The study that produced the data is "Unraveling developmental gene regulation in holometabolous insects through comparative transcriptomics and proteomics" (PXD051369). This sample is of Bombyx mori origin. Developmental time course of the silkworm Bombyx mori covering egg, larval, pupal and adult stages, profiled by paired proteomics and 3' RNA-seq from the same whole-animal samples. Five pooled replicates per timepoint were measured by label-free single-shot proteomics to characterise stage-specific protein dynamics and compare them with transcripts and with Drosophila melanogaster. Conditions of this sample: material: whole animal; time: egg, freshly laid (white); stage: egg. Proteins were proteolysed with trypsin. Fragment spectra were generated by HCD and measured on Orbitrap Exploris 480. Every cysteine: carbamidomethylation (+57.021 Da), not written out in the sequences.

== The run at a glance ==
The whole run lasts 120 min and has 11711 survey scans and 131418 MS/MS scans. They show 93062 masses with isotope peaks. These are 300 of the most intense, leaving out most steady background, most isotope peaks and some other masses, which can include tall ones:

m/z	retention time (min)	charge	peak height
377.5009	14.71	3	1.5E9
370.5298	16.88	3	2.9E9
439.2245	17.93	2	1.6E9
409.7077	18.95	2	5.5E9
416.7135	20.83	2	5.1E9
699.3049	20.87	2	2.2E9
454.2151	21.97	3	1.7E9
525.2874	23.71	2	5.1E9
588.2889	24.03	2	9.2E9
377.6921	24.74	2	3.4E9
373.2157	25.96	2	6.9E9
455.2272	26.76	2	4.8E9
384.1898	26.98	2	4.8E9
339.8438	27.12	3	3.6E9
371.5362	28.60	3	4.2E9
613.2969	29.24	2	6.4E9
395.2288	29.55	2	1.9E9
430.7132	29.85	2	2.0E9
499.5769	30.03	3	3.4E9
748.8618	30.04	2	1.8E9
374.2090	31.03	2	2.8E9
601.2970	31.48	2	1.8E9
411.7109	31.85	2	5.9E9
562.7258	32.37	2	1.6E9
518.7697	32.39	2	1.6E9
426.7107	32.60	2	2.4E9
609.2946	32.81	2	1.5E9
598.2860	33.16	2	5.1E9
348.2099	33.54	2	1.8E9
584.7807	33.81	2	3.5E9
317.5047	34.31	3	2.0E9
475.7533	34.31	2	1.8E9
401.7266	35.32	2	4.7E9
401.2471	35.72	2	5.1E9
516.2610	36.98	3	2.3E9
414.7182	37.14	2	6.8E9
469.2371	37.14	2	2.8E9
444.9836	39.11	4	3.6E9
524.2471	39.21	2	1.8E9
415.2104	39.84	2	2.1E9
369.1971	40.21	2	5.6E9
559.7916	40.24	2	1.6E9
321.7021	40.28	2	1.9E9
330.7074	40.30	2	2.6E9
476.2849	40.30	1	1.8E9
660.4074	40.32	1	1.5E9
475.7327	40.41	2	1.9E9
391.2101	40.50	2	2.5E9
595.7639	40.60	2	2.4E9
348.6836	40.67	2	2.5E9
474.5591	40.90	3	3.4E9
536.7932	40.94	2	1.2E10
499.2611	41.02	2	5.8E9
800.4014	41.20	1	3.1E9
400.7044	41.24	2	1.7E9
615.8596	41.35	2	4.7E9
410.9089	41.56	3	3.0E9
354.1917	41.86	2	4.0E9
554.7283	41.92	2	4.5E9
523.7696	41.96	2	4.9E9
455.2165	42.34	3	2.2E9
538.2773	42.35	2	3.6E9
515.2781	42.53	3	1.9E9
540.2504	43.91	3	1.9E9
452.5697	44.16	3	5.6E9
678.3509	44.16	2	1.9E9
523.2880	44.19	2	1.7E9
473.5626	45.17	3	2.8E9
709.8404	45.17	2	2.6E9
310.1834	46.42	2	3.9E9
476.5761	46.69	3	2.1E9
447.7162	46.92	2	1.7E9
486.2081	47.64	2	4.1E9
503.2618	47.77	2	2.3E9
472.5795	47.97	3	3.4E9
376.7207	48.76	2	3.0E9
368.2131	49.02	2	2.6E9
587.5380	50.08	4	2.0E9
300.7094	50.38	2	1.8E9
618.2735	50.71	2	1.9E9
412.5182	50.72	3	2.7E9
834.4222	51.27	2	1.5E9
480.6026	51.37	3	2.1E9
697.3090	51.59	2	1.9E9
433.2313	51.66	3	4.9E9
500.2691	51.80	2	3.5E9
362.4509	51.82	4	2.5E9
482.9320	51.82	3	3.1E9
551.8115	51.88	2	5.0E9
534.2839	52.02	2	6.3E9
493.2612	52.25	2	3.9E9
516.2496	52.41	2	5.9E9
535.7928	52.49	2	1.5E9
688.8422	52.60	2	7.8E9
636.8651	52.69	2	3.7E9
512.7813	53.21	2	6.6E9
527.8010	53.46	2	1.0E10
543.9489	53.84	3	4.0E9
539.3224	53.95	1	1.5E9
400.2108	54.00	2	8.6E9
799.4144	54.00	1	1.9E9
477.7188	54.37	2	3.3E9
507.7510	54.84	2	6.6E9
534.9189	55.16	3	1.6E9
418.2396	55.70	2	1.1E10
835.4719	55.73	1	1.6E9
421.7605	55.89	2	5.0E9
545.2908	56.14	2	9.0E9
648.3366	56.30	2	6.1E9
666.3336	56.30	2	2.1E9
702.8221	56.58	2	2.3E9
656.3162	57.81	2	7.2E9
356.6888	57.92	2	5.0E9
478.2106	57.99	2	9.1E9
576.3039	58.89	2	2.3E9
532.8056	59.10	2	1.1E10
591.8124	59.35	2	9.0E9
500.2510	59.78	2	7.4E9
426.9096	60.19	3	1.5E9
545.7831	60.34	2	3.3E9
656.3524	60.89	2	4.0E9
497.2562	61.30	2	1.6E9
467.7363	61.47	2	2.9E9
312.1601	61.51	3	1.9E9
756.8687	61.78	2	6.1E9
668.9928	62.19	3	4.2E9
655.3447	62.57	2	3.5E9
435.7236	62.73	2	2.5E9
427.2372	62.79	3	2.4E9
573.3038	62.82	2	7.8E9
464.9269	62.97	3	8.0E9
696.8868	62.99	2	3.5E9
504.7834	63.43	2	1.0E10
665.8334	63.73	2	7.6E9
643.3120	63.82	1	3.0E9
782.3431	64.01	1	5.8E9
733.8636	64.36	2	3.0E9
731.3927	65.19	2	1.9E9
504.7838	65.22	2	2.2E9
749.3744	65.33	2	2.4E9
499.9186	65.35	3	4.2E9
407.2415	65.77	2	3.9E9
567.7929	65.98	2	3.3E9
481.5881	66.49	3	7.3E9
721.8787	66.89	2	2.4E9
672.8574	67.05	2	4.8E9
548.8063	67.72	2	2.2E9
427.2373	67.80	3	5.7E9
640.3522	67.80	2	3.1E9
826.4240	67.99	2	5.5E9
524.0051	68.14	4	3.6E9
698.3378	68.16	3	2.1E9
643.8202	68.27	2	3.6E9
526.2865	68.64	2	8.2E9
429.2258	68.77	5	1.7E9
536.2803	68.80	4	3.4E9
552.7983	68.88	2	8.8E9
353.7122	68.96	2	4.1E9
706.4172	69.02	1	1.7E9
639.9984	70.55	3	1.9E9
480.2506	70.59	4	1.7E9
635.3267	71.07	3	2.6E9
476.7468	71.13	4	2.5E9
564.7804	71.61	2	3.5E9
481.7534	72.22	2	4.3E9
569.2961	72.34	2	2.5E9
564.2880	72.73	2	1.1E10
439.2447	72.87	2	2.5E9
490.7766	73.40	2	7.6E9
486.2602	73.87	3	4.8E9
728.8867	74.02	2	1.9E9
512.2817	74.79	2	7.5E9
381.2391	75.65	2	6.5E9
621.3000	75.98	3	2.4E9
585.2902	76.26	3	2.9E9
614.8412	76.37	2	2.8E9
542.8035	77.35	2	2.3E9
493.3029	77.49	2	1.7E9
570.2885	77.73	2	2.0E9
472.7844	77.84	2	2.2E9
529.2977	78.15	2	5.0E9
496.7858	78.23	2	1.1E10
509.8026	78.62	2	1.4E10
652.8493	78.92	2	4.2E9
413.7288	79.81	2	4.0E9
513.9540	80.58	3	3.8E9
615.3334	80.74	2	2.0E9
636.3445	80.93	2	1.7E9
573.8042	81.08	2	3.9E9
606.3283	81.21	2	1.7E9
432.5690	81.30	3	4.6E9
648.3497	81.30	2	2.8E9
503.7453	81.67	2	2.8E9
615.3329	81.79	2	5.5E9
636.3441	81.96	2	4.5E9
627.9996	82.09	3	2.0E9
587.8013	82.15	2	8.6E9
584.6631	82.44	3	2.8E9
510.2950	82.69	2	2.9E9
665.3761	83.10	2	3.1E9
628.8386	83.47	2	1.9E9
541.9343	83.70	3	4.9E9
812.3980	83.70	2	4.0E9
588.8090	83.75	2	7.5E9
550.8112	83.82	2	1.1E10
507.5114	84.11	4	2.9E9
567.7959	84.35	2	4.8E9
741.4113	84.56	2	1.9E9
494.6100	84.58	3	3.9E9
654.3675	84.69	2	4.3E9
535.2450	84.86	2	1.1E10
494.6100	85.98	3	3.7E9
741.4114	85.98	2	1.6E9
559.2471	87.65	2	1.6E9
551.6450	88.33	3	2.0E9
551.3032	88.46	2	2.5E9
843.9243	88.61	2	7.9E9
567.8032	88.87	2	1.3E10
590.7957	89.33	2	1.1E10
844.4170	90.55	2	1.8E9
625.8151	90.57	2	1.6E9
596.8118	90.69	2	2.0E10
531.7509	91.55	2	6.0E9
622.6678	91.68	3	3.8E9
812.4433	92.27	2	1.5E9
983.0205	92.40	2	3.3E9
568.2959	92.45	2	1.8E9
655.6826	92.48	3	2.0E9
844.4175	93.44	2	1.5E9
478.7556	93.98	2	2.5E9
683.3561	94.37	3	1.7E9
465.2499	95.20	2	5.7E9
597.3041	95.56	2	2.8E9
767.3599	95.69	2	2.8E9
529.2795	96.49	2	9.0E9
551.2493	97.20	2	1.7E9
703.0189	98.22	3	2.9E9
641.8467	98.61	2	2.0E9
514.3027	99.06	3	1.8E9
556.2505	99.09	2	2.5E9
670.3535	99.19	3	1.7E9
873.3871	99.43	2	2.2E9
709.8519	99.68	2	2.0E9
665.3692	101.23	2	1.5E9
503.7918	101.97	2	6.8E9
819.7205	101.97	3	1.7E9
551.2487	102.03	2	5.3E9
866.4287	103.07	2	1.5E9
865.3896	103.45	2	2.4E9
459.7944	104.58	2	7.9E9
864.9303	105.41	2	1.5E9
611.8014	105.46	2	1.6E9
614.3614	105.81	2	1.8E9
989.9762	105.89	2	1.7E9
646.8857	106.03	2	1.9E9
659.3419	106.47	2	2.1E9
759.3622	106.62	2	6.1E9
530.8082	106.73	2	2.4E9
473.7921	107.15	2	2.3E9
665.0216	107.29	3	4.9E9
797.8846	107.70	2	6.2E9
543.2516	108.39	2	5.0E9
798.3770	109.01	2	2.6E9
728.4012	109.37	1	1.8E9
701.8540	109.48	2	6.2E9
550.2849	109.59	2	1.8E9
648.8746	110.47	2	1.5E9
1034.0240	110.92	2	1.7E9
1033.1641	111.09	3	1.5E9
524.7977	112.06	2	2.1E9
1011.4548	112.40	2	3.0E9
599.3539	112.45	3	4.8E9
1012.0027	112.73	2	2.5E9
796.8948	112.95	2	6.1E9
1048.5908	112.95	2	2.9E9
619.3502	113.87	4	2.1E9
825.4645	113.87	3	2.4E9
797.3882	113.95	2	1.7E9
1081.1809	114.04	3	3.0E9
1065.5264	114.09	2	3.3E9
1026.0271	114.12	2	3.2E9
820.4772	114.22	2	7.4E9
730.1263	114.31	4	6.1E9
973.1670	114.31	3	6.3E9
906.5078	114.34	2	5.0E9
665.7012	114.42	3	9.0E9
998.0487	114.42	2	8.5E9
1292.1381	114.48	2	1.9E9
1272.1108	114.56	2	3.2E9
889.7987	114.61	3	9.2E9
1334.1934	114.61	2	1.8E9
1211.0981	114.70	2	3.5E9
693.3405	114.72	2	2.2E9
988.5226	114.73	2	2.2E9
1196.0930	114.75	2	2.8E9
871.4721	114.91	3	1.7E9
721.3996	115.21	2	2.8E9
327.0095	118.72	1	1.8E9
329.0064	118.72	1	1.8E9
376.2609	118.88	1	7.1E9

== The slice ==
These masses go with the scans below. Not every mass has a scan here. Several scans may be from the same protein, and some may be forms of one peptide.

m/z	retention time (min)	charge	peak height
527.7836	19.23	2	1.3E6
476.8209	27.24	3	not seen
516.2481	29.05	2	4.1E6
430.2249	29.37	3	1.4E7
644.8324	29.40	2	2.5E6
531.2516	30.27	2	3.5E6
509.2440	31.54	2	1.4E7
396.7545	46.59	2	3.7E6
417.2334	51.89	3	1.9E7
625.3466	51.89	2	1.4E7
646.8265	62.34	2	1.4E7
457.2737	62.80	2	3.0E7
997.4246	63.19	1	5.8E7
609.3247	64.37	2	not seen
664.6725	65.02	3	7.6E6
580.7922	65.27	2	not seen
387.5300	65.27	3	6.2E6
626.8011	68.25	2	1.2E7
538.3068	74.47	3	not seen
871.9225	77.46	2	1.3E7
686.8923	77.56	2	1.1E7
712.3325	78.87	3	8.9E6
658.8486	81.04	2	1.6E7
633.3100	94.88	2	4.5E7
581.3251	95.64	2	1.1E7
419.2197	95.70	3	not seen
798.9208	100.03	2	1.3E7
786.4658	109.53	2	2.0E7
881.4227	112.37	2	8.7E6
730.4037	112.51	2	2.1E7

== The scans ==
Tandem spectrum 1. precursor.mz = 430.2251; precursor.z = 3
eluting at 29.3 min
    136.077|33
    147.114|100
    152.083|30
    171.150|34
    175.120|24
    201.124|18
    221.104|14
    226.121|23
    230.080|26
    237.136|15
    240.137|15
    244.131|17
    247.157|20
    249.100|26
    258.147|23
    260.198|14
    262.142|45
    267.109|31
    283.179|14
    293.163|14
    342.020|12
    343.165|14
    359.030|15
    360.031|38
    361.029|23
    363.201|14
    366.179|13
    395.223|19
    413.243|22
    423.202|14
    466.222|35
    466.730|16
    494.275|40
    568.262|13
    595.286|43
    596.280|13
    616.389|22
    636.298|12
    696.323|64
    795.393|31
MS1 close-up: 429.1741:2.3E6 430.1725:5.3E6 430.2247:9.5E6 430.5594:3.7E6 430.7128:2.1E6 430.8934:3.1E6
Possible identities: {"VKEHVTEGFDK": 0.99}
Source protein: Prostaglandin reductase 1 (778466, Q1HPR4)
Interpreted peaks: 147.114 y1, 244.131 y2-H2O, 262.142 y2, 366.179 int EHV, 466.730 y8++, 494.275 b4, 696.323 y6, 795.393 y7

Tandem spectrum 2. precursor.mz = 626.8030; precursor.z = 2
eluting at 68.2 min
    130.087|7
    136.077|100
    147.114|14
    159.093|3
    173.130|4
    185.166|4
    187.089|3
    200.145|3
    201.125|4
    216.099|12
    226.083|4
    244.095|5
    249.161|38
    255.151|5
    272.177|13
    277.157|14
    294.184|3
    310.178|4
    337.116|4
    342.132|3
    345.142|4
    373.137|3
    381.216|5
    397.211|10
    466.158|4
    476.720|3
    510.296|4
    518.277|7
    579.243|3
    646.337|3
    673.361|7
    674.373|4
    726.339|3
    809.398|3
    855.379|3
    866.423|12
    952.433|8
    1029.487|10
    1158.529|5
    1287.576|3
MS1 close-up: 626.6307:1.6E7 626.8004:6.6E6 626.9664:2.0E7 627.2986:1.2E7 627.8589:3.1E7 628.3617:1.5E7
Possible identities: {"WIPEDYAETK isolated at M+1": 0.70}
Source protein: Nucleoporin Nup43 (A0A8R1WGT8), if the peptide is right
Interpreted peaks: 130.087 y1-NH3, 136.077 immonium Y, 147.114 y1, 159.093 immonium W, 272.177 a2, 342.132 int PED, 476.720 y8++, 726.339 y6, 855.379 y7, 952.433 y8

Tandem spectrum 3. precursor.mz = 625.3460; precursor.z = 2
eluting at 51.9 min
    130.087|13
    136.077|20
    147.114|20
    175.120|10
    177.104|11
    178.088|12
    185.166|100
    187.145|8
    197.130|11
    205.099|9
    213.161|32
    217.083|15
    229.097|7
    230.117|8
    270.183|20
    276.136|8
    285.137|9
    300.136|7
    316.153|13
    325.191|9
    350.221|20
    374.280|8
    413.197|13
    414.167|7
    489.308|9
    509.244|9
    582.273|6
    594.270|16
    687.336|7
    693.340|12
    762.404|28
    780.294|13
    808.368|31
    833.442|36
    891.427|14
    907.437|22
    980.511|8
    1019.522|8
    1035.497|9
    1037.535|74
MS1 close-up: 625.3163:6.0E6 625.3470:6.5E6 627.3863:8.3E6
Possible identities: {"VIGFAGTDDKVK": 0.99}
Source protein: Prostaglandin reductase 1 (778466, Q1HPR4)
Interpreted peaks: 130.087 y1-NH3, 147.114 y1, 177.104 int GF-CO, 185.166 a2, 205.099 int GF, 213.161 b2, 217.083 int TD, 230.117 int AGT, 270.183 b3, 276.136 int GFA, 374.280 y3, 489.308 y4, 762.404 y7, 833.442 y8, 980.511 y9, 1019.522 y10-H2O, 1037.535 y10
Apparently also in the isolation window: LTQVDVSSNMR [z=2] - 175.120 y1, 594.270 y5, 693.340 y6, 808.368 y7, 907.437 y8, 1035.497 y9

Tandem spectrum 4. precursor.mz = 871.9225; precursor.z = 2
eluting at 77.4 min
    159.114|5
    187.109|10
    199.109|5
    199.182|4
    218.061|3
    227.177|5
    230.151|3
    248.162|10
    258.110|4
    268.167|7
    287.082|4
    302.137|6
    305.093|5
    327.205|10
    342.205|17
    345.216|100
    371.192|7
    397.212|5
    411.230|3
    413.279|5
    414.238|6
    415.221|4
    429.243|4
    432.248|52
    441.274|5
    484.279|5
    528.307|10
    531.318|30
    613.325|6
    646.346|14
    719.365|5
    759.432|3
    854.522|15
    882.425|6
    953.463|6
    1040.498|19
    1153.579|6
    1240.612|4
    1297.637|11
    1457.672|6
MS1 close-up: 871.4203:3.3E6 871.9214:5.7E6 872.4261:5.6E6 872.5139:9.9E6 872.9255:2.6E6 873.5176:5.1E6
Possible identities: {"VSVCGSISAYNEDLTK": 0.99}
Source protein: Prostaglandin reductase 1 (778466, Q1HPR4)
Interpreted peaks: 159.114 a2, 187.109 b2, 230.151 y2-H2O, 248.162 y2, 268.167 b3-H2O, 287.082 int CGS-H2O, 305.093 int CGS, 719.365 y6, 882.425 y7, 953.463 y8, 1040.498 y9, 1153.579 y10, 1240.612 y11, 1297.637 y12, 1457.672 y13

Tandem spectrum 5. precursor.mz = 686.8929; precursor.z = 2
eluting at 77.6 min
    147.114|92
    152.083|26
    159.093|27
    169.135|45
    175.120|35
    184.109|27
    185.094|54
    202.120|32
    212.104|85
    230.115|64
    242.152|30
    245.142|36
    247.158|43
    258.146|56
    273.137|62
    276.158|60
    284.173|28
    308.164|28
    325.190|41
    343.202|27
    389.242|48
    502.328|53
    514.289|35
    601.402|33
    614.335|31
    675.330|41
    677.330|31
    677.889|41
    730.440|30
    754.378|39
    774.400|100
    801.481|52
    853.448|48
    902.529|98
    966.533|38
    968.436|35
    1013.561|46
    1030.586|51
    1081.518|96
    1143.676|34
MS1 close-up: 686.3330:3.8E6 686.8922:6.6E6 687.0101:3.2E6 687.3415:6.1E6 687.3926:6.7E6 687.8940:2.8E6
Possible identities: {"QTIQTAEVLIEK": 0.99}
Source protein: Histone H1 (692942, Q2F5R0)
Interpreted peaks: 147.114 y1, 202.120 a2, 212.104 b2-H2O, 230.115 b2, 242.152 int IQ, 258.146 y2-H2O, 276.158 y2, 325.190 b3-H2O, 343.202 b3, 389.242 y3, 502.328 y4, 601.402 y5, 677.889 precursor-H2O++, 730.440 y6, 754.378 b7-H2O, 801.481 y7, 853.448 b8-H2O, 902.529 y8, 966.533 b9-H2O, 1013.561 y9-NH3, 1030.586 y9, 1143.676 y10

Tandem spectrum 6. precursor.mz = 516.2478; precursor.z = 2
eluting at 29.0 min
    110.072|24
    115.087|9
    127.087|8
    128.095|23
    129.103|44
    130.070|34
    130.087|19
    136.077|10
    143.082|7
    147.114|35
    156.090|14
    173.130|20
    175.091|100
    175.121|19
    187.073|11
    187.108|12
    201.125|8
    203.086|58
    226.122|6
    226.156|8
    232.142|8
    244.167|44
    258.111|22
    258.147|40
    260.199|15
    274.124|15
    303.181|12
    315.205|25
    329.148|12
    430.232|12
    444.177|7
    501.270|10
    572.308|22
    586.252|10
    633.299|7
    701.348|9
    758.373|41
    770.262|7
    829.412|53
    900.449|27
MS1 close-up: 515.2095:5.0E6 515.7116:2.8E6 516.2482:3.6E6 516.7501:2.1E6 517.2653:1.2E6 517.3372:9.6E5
Possible identities: {"MAAGEAADAPK": 0.99}
Source protein: Histone H1 (692942, Q2F5R0)
Interpreted peaks: 115.087 int AA-CO, 129.103 y1-H2O, 130.087 y1-NH3, 143.082 int AA, 147.114 y1, 175.091 a2, 187.073 int GE, 203.086 b2, 226.156 y2-H2O, 244.167 y2, 258.111 int AGE, 274.124 b3, 315.205 y3, 329.148 int AAGE, 430.232 y4, 501.270 y5, 572.308 y6, 701.348 y7, 758.373 y8, 829.412 y9, 900.449 y10

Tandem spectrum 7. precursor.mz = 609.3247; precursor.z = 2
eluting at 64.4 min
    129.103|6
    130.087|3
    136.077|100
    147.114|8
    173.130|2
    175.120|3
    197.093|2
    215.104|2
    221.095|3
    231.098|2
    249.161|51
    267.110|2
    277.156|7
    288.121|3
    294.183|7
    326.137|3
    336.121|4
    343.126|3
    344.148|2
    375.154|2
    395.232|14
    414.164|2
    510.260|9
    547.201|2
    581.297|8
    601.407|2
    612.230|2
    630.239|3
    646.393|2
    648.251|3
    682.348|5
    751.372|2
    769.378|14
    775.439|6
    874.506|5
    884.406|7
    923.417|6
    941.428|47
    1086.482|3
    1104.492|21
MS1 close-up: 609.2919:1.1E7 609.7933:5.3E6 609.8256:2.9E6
Possible identities: {"[Acetyl]-ATEVEETIKR": 0.90}
Source protein: Dynein light chain roadblock (A0A8R1WGR8)
Interpreted peaks: 175.120 y1, 197.093 b2-H2O, 215.104 b2, 326.137 b3-H2O, 344.148 b3, 646.393 y5, 775.439 y6, 874.506 y7

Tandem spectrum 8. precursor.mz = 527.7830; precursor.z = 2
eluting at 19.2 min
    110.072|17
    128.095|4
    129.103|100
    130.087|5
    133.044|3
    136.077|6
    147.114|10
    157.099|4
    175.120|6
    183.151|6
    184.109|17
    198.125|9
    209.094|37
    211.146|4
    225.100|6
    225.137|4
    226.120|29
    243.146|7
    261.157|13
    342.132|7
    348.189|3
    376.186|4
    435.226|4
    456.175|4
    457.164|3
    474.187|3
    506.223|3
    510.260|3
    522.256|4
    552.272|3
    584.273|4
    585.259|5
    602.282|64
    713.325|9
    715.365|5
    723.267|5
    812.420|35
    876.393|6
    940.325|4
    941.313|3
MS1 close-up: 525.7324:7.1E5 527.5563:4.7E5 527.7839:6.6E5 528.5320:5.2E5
Possible identities: {"NKPIPEDNK": 0.99}
Source protein: Histone H1 (692942, Q2F5R0)
Interpreted peaks: 129.103 y1-H2O, 130.087 y1-NH3, 147.114 y1, 225.137 b2-H2O, 226.120 b2-NH3, 243.146 b2, 261.157 y2, 342.132 int PED, 376.186 y3, 456.175 int PEDN, 552.272 int PIPED, 584.273 y5-H2O, 585.259 y5-NH3, 602.282 y5, 715.365 y6, 812.420 y7

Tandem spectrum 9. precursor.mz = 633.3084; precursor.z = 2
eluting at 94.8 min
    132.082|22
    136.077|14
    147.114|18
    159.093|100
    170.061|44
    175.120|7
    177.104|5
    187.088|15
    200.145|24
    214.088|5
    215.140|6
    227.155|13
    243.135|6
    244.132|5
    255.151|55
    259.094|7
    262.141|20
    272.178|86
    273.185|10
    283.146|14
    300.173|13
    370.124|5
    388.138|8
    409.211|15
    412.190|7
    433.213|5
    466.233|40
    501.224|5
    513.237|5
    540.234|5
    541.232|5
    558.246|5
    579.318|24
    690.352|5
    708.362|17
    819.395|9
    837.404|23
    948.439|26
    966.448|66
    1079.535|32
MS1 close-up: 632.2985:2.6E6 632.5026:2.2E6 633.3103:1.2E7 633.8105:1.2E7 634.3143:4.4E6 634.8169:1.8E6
Possible identities: {"WLEEELGFDK": 0.99}
Source protein: Prostaglandin reductase 1 (778466, Q1HPR4)
Interpreted peaks: 147.114 y1, 159.093 immonium W, 215.140 int LE-CO, 243.135 int LE, 244.132 y2-H2O, 259.094 int EE, 262.141 y2, 272.178 a2, 300.173 b2, 370.124 int EEE-H2O, 388.138 int EEE, 409.211 y3, 433.213 int LGFD, 466.233 y4, 501.224 int LEEE, 579.318 y5, 690.352 y6-H2O, 708.362 y6, 819.395 y7-H2O, 837.404 y7, 948.439 y8-H2O, 966.448 y8, 1079.535 y9

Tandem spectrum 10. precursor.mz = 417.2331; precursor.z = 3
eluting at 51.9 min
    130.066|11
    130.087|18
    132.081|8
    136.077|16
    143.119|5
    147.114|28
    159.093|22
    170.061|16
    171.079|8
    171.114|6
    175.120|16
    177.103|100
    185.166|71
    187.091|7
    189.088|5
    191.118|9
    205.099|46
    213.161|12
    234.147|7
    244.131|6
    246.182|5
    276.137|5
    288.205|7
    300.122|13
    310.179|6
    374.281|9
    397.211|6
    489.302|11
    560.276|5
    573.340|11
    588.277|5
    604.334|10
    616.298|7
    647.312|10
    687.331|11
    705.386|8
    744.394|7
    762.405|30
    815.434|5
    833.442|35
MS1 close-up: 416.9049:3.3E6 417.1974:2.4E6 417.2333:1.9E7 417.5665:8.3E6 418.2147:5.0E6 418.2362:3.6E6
The same neutral mass as scan 3, in a different charge state and at about the same time. Shared peaks include scan 3's b2, y1, y3, y4, y7 and y8.
Possible identities: {"VIGFAGTDDKVK": 0.99}
Source protein: Prostaglandin reductase 1 (778466, Q1HPR4)
Interpreted peaks: 130.087 y1-NH3, 143.119 int IG-CO, 147.114 y1, 171.114 int IG, 177.103 int GF-CO, 185.166 a2, 205.099 int GF, 213.161 b2, 244.131 int DK, 246.182 y2, 276.137 int GFA, 374.281 y3, 489.302 y4, 604.334 y5, 705.386 y6, 744.394 y7-H2O, 762.405 y7, 815.434 y8-H2O, 833.442 y8

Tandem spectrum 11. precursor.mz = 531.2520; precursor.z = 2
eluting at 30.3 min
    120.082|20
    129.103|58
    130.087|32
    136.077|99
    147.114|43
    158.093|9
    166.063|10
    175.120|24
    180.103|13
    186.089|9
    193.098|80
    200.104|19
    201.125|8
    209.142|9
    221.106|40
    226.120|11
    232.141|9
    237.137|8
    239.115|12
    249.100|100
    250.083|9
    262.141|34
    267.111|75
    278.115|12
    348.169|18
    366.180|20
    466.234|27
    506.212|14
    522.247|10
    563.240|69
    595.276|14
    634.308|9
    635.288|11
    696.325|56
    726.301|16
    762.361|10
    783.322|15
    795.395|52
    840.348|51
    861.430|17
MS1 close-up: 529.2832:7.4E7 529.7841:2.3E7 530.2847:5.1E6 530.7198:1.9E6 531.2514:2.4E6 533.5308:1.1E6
Compared with scan 1, this peptide measures about 227.16 Da lighter. The peaks in common include that scan's y1, y2, y6 and y7. Shifted by that mass: that scan's b4 to 267.111 (b2 here).
Possible identities: {"EHVTEGFDK": 0.99}
Source protein: Prostaglandin reductase 1 (778466, Q1HPR4)
Interpreted peaks: 120.082 immonium F, 129.103 y1-H2O, 130.087 y1-NH3, 147.114 y1, 201.125 int VT, 209.142 int HV-CO, 237.137 int HV, 239.115 a2, 249.100 b2-H2O, 262.141 y2, 267.111 b2, 348.169 b3-H2O, 366.180 b3, 466.234 y4, 522.247 precursor-H2O++, 595.276 y5, 635.288 b6-H2O, 696.325 y6, 795.395 y7

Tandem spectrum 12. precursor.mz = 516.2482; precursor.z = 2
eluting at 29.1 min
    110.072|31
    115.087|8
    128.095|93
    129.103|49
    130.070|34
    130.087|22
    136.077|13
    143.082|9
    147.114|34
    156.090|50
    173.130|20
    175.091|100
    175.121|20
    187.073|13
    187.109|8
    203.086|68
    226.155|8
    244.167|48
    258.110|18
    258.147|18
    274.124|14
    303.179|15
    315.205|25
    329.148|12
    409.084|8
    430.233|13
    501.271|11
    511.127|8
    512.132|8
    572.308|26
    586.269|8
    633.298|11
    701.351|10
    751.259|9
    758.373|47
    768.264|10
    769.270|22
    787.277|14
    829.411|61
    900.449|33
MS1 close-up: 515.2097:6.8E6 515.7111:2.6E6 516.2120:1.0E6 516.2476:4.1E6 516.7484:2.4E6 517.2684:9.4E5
The same precursor as scan 6 and at about the same time. Recurring here: scan 6's y3, y4, y5, y6, y7, y8, y9 and y10.
Possible identities: {"MAAGEAADAPK": 0.99}
Source protein: Histone H1 (692942, Q2F5R0)
Interpreted peaks: 115.087 int AA-CO, 129.103 y1-H2O, 130.087 y1-NH3, 143.082 int AA, 147.114 y1, 175.091 a2, 187.073 int GE, 203.086 b2, 226.155 y2-H2O, 244.167 y2, 258.110 int AGE, 274.124 b3, 315.205 y3, 329.148 int AAGE, 430.233 y4, 501.271 y5, 572.308 y6, 701.351 y7, 758.373 y8, 829.411 y9, 900.449 y10

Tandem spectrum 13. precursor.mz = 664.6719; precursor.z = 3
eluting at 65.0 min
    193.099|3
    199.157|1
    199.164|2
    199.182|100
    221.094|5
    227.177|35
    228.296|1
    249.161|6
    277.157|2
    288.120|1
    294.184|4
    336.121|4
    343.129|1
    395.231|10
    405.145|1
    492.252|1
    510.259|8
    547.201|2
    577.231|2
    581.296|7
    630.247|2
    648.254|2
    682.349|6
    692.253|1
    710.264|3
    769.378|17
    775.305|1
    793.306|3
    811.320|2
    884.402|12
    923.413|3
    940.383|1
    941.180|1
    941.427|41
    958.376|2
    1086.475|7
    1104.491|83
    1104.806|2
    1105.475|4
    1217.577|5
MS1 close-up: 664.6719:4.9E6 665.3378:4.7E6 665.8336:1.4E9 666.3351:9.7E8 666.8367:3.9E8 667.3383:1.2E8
Possible identities: none found

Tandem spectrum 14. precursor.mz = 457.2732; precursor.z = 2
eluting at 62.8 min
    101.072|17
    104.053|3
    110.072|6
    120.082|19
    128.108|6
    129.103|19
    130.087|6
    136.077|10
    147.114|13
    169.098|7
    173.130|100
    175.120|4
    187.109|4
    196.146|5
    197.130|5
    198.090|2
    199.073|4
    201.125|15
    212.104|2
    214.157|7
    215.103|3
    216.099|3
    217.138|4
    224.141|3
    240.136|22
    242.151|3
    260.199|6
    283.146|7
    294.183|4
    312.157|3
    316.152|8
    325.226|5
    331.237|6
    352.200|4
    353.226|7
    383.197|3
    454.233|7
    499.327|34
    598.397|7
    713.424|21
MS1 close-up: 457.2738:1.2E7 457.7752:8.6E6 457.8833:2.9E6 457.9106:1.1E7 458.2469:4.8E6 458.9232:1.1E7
Possible identities: {"TVDVPAALK": 0.99}
Source protein: Prostaglandin reductase 1 (778466, Q1HPR4)
Interpreted peaks: 129.103 y1-H2O, 130.087 y1-NH3, 147.114 y1, 169.098 int PA, 173.130 a2, 187.109 int VD-CO, 197.130 int VP, 201.125 b2, 215.103 int VD, 240.136 int PAA, 260.199 y2, 312.157 int DVP, 316.152 b3, 331.237 y3, 383.197 int DVPA, 499.327 y5, 598.397 y6, 713.424 y7

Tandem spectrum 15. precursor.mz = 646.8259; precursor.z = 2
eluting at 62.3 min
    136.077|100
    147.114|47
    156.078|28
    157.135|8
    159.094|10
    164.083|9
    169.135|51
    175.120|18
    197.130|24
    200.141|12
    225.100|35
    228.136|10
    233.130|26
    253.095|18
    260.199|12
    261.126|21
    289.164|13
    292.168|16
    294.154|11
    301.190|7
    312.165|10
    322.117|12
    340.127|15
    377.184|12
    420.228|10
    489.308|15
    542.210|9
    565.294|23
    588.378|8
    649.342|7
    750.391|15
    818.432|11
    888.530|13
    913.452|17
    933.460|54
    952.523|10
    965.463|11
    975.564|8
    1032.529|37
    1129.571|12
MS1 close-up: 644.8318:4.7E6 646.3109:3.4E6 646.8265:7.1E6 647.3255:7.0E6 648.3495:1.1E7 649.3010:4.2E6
Possible identities: {"YPVDDDVTQIK": 0.99}
Source protein: Nucleoporin Nup43 (A0A8R1WGT8)
Interpreted peaks: 136.077 immonium Y, 147.114 y1, 169.135 int PV-CO, 197.130 int PV, 233.130 a2, 260.199 y2, 261.126 b2, 489.308 y4, 565.294 y10++, 588.378 y5, 818.432 y7, 933.460 y8, 1032.529 y9

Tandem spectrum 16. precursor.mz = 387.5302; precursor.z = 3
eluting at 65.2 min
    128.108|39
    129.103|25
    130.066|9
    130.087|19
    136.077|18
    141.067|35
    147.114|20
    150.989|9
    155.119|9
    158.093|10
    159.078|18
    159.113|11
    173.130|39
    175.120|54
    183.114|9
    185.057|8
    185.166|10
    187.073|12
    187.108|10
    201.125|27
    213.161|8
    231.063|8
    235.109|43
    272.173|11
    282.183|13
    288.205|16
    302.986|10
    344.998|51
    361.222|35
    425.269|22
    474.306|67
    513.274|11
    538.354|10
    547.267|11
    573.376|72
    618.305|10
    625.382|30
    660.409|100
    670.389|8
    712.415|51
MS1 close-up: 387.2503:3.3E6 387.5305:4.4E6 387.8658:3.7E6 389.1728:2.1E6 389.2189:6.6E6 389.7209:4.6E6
Possible identities: {"ADDFSSLHLR": 0.99}
Source protein: Uncharacterized protein (101738880, A0A8R2R959)
Interpreted peaks: 158.093 y1-NH3, 159.078 a2, 175.120 y1, 187.073 b2, 288.205 y2, 425.269 y3, 538.354 y4, 625.382 y5, 712.415 y6

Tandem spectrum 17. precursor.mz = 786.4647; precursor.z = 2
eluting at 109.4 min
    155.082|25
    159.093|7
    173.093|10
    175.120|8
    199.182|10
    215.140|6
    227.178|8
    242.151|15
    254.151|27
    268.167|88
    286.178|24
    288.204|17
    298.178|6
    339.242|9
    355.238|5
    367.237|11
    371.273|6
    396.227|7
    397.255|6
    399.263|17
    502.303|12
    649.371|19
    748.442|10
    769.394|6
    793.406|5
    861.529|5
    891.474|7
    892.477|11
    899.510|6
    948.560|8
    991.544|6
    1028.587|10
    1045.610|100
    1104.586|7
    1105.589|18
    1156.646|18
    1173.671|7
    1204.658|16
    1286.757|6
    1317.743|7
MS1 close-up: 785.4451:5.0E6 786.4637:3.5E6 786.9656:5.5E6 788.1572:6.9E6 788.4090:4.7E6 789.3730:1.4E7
Possible identities: {"ATILQPSLVFNQIK": 0.99}
Source protein: Prostaglandin reductase 1 (778466, Q1HPR4)
Interpreted peaks: 155.082 b2-H2O, 173.093 b2, 199.182 int IL-CO, 215.140 int TI, 227.178 int IL, 242.151 int LQ, 268.167 b3-H2O, 286.178 b3, 298.178 int PSL, 355.238 int ILQ, 399.263 b4, 502.303 y4, 649.371 y5, 748.442 y6, 861.529 y7, 948.560 y8, 1028.587 y9-NH3, 1045.610 y9, 1156.646 y10-NH3, 1173.671 y10, 1286.757 y11

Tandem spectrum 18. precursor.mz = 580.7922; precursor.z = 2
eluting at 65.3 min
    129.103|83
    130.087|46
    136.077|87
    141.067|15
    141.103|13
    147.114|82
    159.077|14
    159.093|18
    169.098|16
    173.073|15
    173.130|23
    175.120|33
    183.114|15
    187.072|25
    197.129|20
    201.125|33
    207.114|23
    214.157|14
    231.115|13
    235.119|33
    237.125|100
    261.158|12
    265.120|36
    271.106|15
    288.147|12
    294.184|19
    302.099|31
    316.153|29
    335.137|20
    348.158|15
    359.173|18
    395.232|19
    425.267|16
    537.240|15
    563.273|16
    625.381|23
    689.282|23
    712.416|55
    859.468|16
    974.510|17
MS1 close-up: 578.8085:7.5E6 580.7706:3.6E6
Same neutral mass as scan 16, at another charge and at about the same time. Recurring here: that scan's b2, y1, y3, y5 and y6.
Possible identities: {"ADDFSSLHLR": 0.99}
Source protein: Uncharacterized protein (101738880, A0A8R2R959)
Interpreted peaks: 159.077 a2, 175.120 y1, 187.072 b2, 302.099 b3, 425.267 y3, 625.381 y5, 712.416 y6, 974.510 y8

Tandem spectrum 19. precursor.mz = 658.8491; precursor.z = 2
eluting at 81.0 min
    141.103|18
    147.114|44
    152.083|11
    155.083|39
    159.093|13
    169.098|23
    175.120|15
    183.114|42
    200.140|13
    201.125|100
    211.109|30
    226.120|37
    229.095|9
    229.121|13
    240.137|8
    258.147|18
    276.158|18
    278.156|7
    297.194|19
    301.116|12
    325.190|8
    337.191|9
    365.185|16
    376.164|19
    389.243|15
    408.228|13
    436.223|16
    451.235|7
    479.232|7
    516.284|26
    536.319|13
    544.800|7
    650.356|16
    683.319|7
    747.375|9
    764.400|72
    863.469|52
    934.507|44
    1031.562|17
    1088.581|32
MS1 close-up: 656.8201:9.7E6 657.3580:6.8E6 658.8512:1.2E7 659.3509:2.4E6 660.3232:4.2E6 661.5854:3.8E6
Possible identities: {"EVGPAVNNFLEK": 0.99}
Source protein: Uncharacterized protein (101738880, A0A8R2R959)
Interpreted peaks: 141.103 int PA-CO, 147.114 y1, 155.083 int GP, 169.098 int PA, 201.125 a2, 211.109 b2-H2O, 226.120 int GPA, 229.095 int NN, 229.121 b2, 258.147 a3, 276.158 y2, 325.190 int VGPA, 365.185 b4-H2O, 376.164 int NNF, 389.243 y3, 436.223 b5-H2O, 516.284 y9++, 544.800 y10++, 650.356 y5, 747.375 y6-NH3, 764.400 y6, 863.469 y7, 934.507 y8, 1031.562 y9, 1088.581 y10

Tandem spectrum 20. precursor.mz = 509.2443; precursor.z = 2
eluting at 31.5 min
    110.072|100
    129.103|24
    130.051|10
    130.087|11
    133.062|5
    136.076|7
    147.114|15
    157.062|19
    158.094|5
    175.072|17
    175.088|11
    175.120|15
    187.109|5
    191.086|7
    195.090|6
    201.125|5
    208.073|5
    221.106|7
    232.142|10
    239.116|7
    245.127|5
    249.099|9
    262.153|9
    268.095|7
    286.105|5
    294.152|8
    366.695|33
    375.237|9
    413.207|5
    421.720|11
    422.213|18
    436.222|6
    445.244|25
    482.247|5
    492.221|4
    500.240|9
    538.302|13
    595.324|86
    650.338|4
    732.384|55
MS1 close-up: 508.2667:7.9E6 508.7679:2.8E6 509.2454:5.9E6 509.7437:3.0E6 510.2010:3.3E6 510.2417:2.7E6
Possible identities: none found

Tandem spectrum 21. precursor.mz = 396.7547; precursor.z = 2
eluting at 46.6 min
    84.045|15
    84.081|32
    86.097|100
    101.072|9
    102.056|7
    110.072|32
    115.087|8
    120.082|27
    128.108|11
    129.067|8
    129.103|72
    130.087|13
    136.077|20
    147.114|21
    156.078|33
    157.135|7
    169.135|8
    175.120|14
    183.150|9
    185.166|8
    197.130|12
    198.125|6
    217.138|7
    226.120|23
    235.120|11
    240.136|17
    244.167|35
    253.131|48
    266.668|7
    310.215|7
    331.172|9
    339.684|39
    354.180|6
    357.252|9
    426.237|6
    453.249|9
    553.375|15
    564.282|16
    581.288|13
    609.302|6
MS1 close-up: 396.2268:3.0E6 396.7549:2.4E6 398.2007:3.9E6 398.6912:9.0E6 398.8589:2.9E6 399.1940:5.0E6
Possible identities: {"[Gln->pyro-Glu]-QKPVLPK": 0.99}
Source protein: Histone H1 (692942, Q2F5R0)
Interpreted peaks: 84.045 a1, 84.081 immonium K-NH3, 86.097 immonium L/I, 101.072 immonium Q, 129.103 y1-H2O, 130.087 y1-NH3, 147.114 y1, 240.136 b2, 244.167 y2, 310.215 int PVL, 357.252 y3, 553.375 y5

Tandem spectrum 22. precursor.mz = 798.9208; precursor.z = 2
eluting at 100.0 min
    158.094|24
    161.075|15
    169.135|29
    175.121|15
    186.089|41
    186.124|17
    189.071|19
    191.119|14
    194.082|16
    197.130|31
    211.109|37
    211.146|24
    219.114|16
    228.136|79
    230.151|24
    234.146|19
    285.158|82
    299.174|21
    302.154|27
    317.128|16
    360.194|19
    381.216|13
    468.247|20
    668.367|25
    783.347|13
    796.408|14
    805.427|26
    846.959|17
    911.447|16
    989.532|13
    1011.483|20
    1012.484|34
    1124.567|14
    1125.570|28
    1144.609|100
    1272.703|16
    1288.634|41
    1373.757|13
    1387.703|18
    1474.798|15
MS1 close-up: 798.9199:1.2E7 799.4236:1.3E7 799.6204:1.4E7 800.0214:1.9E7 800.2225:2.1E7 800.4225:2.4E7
Possible identities: {"IPVYLTDYAAEVSR": 0.90}
Source protein: Uncharacterized protein (101738880, A0A8R2R959)
Interpreted peaks: 158.094 y1-NH3, 175.121 y1, 211.146 b2, 1011.483 y9, 1124.567 y10

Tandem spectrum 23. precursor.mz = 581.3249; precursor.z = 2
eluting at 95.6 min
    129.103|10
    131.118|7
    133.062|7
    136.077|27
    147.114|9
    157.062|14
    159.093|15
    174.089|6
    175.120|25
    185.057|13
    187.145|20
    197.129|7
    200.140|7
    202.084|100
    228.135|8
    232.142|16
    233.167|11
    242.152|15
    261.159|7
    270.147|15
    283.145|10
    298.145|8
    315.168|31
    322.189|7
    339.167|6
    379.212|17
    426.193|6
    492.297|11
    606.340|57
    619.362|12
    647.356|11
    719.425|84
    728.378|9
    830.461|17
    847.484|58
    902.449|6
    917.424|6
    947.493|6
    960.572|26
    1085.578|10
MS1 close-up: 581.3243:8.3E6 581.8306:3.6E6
Possible identities: {"SNLQINLFGR": 0.99}
Source protein: Uncharacterized protein (101738880, A0A8R2R959)
Interpreted peaks: 174.089 a2, 175.120 y1, 185.057 b2-NH3, 200.140 int NL-CO, 202.084 b2, 228.135 int NL, 232.142 y2, 233.167 int LF-CO, 242.152 int LQ, 261.159 int LF, 298.145 b3-NH3, 315.168 b3, 379.212 y3, 492.297 y4, 606.340 y5, 719.425 y6, 830.461 y7-NH3, 847.484 y7, 960.572 y8

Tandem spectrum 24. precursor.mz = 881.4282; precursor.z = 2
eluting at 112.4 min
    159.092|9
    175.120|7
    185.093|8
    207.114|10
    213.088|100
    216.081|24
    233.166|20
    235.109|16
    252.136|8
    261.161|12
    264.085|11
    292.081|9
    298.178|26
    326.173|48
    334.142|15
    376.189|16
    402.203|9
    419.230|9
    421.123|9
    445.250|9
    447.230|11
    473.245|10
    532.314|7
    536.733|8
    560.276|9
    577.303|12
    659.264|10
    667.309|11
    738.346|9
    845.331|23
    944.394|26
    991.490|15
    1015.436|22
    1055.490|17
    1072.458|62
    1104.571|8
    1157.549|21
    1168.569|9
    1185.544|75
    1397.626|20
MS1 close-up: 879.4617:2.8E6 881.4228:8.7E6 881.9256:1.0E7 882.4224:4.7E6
Possible identities: {"LFDAFIGM[Oxidation]LAGENYGK": 0.90}
Source protein: Prostaglandin reductase 1 (778466, Q1HPR4)
Interpreted peaks: 233.166 a2, 261.161 b2, 376.189 b3, 419.230 a4, 447.230 b4, 667.309 y6, 738.346 y7, 991.490 y10-CH4SO, 1055.490 y10, 1104.571 y11-CH4SO, 1168.569 y11

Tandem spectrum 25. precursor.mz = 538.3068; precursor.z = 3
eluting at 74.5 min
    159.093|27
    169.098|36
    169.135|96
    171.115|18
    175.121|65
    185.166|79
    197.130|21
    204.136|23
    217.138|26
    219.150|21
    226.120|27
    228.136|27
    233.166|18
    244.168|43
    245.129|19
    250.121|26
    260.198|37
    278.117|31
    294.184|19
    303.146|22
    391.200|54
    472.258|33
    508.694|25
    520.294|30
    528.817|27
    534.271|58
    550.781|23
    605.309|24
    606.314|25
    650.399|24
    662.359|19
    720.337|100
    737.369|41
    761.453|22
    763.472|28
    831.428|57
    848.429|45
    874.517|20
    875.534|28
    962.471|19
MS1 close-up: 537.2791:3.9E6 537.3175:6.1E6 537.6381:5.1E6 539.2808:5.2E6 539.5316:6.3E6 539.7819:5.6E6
Possible identities: {"YRVDADKINYLIK isolated at M+2": 0.99}
Source protein: Histone H1 (692942, Q2F5R0)
Interpreted peaks: 260.198 y2, 303.146 b2-NH3, 391.200 int INY, 472.258 b8-H2O++, 534.271 b4, 605.309 b5, 606.314 b5 isotope, 650.399 y5, 720.337 b6, 763.472 y6, 848.429 b7

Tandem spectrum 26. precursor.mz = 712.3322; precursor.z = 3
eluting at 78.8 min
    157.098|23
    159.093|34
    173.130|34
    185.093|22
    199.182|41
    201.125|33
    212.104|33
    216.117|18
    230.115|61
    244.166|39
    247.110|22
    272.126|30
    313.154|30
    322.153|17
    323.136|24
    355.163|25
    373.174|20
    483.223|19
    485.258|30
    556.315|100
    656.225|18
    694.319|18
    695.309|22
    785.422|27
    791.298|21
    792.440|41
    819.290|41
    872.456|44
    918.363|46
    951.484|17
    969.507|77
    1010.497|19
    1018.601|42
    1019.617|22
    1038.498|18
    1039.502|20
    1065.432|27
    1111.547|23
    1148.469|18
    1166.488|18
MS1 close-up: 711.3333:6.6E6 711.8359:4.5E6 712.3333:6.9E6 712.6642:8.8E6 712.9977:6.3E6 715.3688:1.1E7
Possible identities: {"GWCDHYVFTPSTQPNTPK": 0.99}
Source protein: Prostaglandin reductase 1 (778466, Q1HPR4)
Interpreted peaks: 157.098 int PS-CO, 159.093 immonium W, 185.093 int PS, 212.104 int PN, 216.117 a2, 230.115 int TQ, 244.166 y2, 313.154 int PNT, 485.258 y9++, 556.315 y5, 656.225 b5, 785.422 y7, 791.298 a6, 819.290 b6, 872.456 y8, 918.363 b7, 969.507 y9, 1065.432 b8, 1148.469 b9-H2O, 1166.488 b9

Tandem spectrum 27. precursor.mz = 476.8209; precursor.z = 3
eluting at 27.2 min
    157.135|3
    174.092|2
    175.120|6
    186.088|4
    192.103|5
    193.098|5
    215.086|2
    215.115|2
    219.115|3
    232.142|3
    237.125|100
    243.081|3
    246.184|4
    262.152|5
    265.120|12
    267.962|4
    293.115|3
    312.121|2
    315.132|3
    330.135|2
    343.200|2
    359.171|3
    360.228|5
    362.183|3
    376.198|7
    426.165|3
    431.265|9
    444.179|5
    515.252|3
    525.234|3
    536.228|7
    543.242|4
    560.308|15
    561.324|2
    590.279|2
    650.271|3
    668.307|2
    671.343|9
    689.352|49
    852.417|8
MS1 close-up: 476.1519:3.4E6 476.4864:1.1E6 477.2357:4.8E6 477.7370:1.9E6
Possible identities: unknown

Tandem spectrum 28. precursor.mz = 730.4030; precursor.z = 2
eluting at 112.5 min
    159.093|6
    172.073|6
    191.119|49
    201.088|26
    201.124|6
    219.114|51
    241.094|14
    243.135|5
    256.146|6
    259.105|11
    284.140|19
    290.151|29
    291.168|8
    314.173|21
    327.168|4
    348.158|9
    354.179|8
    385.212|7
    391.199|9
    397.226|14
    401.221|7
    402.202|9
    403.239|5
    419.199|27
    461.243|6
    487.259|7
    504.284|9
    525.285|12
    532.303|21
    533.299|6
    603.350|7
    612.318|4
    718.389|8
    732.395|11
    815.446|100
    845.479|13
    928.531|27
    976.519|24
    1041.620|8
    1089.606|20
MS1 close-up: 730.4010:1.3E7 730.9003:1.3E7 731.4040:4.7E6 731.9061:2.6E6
Possible identities: {"AFAEIIPWIQSGK": 0.99}
Source protein: Prostaglandin reductase 1 (778466, Q1HPR4)
Interpreted peaks: 159.093 immonium W, 191.119 a2, 201.088 int AE, 219.114 b2, 243.135 int EI, 256.146 int PW-CO, 284.140 int PW, 290.151 b3, 291.168 y3, 314.173 int AEI, 348.158 int FAE, 391.199 a4, 397.226 int IPW, 401.221 y4-H2O, 402.202 y4-NH3, 419.199 b4, 461.243 int FAEI, 525.285 int PWIQ, 612.318 int PWIQS, 718.389 y6, 815.446 y7, 928.531 y8, 1041.620 y9

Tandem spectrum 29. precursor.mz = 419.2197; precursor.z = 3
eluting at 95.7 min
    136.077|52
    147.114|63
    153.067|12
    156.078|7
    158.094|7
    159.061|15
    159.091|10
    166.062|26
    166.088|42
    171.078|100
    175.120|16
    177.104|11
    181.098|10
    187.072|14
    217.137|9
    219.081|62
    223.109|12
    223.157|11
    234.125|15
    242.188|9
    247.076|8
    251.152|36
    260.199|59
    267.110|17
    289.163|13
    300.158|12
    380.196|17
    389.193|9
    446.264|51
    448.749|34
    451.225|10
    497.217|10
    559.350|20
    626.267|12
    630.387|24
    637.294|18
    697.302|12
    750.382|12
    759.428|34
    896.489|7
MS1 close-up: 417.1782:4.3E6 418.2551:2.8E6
Possible identities: {"DMIHEALGELK": 0.99}
Source protein: Histone H1 (692942, Q2F5R0)
Interpreted peaks: 147.114 y1, 187.072 int GE, 219.081 a2, 223.157 int IH-CO, 242.188 y2-H2O, 247.076 b2, 251.152 int IH, 260.199 y2, 267.110 int HE, 300.158 int LGE, 380.196 int IHE, 446.264 y4, 448.749 y8++, 497.217 b4, 559.350 y5, 626.267 b5, 630.387 y6, 697.302 b6, 759.428 y7, 896.489 y8

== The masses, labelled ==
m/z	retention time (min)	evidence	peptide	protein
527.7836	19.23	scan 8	NKPIPEDNK	Histone H1 (Q2F5R0)
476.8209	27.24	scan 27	unassigned	-
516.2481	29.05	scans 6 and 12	MAAGEAADAPK	Histone H1 (Q2F5R0)
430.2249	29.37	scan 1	VKEHVTEGFDK	Prostaglandin reductase 1 (Q1HPR4)
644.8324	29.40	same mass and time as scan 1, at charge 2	VKEHVTEGFDK	Prostaglandin reductase 1 (Q1HPR4)
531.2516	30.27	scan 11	EHVTEGFDK	Prostaglandin reductase 1 (Q1HPR4)
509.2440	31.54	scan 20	unassigned	-
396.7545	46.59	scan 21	[Gln->pyro-Glu]-QKPVLPK	Histone H1 (Q2F5R0)
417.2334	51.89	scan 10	VIGFAGTDDKVK	Prostaglandin reductase 1 (Q1HPR4)
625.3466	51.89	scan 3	VIGFAGTDDKVK	Prostaglandin reductase 1 (Q1HPR4)
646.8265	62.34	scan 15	YPVDDDVTQIK	Nucleoporin Nup43 (A0A8R1WGT8)
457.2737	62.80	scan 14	TVDVPAALK	Prostaglandin reductase 1 (Q1HPR4)
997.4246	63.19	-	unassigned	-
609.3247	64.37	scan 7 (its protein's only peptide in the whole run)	[Acetyl]-ATEVEETIKR	Dynein light chain roadblock (A0A8R1WGR8) (rests on one peptide)
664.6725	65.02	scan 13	unassigned	-
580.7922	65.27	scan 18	ADDFSSLHLR	Uncharacterized protein (A0A8R2R959)
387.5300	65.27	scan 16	ADDFSSLHLR	Uncharacterized protein (A0A8R2R959)
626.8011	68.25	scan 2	WIPEDYAETK isolated at M+1 (uncertain)	Nucleoporin Nup43 (A0A8R1WGT8), if the peptide is right
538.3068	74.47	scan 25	YRVDADKINYLIK isolated at M+2	Histone H1 (Q2F5R0)
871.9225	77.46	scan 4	VSVCGSISAYNEDLTK	Prostaglandin reductase 1 (Q1HPR4)
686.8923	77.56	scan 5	QTIQTAEVLIEK	Histone H1 (Q2F5R0)
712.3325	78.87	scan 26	GWCDHYVFTPSTQPNTPK	Prostaglandin reductase 1 (Q1HPR4)
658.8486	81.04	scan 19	EVGPAVNNFLEK	Uncharacterized protein (A0A8R2R959)
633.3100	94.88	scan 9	WLEEELGFDK	Prostaglandin reductase 1 (Q1HPR4)
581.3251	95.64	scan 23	SNLQINLFGR	Uncharacterized protein (A0A8R2R959)
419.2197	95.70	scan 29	DMIHEALGELK	Histone H1 (Q2F5R0)
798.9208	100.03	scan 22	IPVYLTDYAAEVSR	Uncharacterized protein (A0A8R2R959)
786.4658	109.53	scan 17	ATILQPSLVFNQIK	Prostaglandin reductase 1 (Q1HPR4)
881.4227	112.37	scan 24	LFDAFIGM[Oxidation]LAGENYGK	Prostaglandin reductase 1 (Q1HPR4)
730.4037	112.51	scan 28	AFAEIIPWIQSGK	Prostaglandin reductase 1 (Q1HPR4)

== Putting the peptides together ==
- Scans 1, 3, 4, 9, 10, 11, 14, 17, 24, 26 and 28: 10 peptides of Prostaglandin reductase 1 (778466, Q1HPR4). These scans cover residues 90-107, 175-196, 202-210, 242-257, 261-274, 289-301 and 304-330 of its 335 residues.
- Scans 5, 6, 8, 12, 21, 25 and 29: 6 peptides of Histone H1 (692942, Q2F5R0). These scans cover residues 24-35, 40-50, 68-80, 143-158 and 189-199 of its 240 residues.
- Scans 16, 18, 19, 22 and 23: 4 peptides of Uncharacterized protein (101738880, A0A8R2R959). These scans cover residues 81-90 and 169-204 of its 218 residues.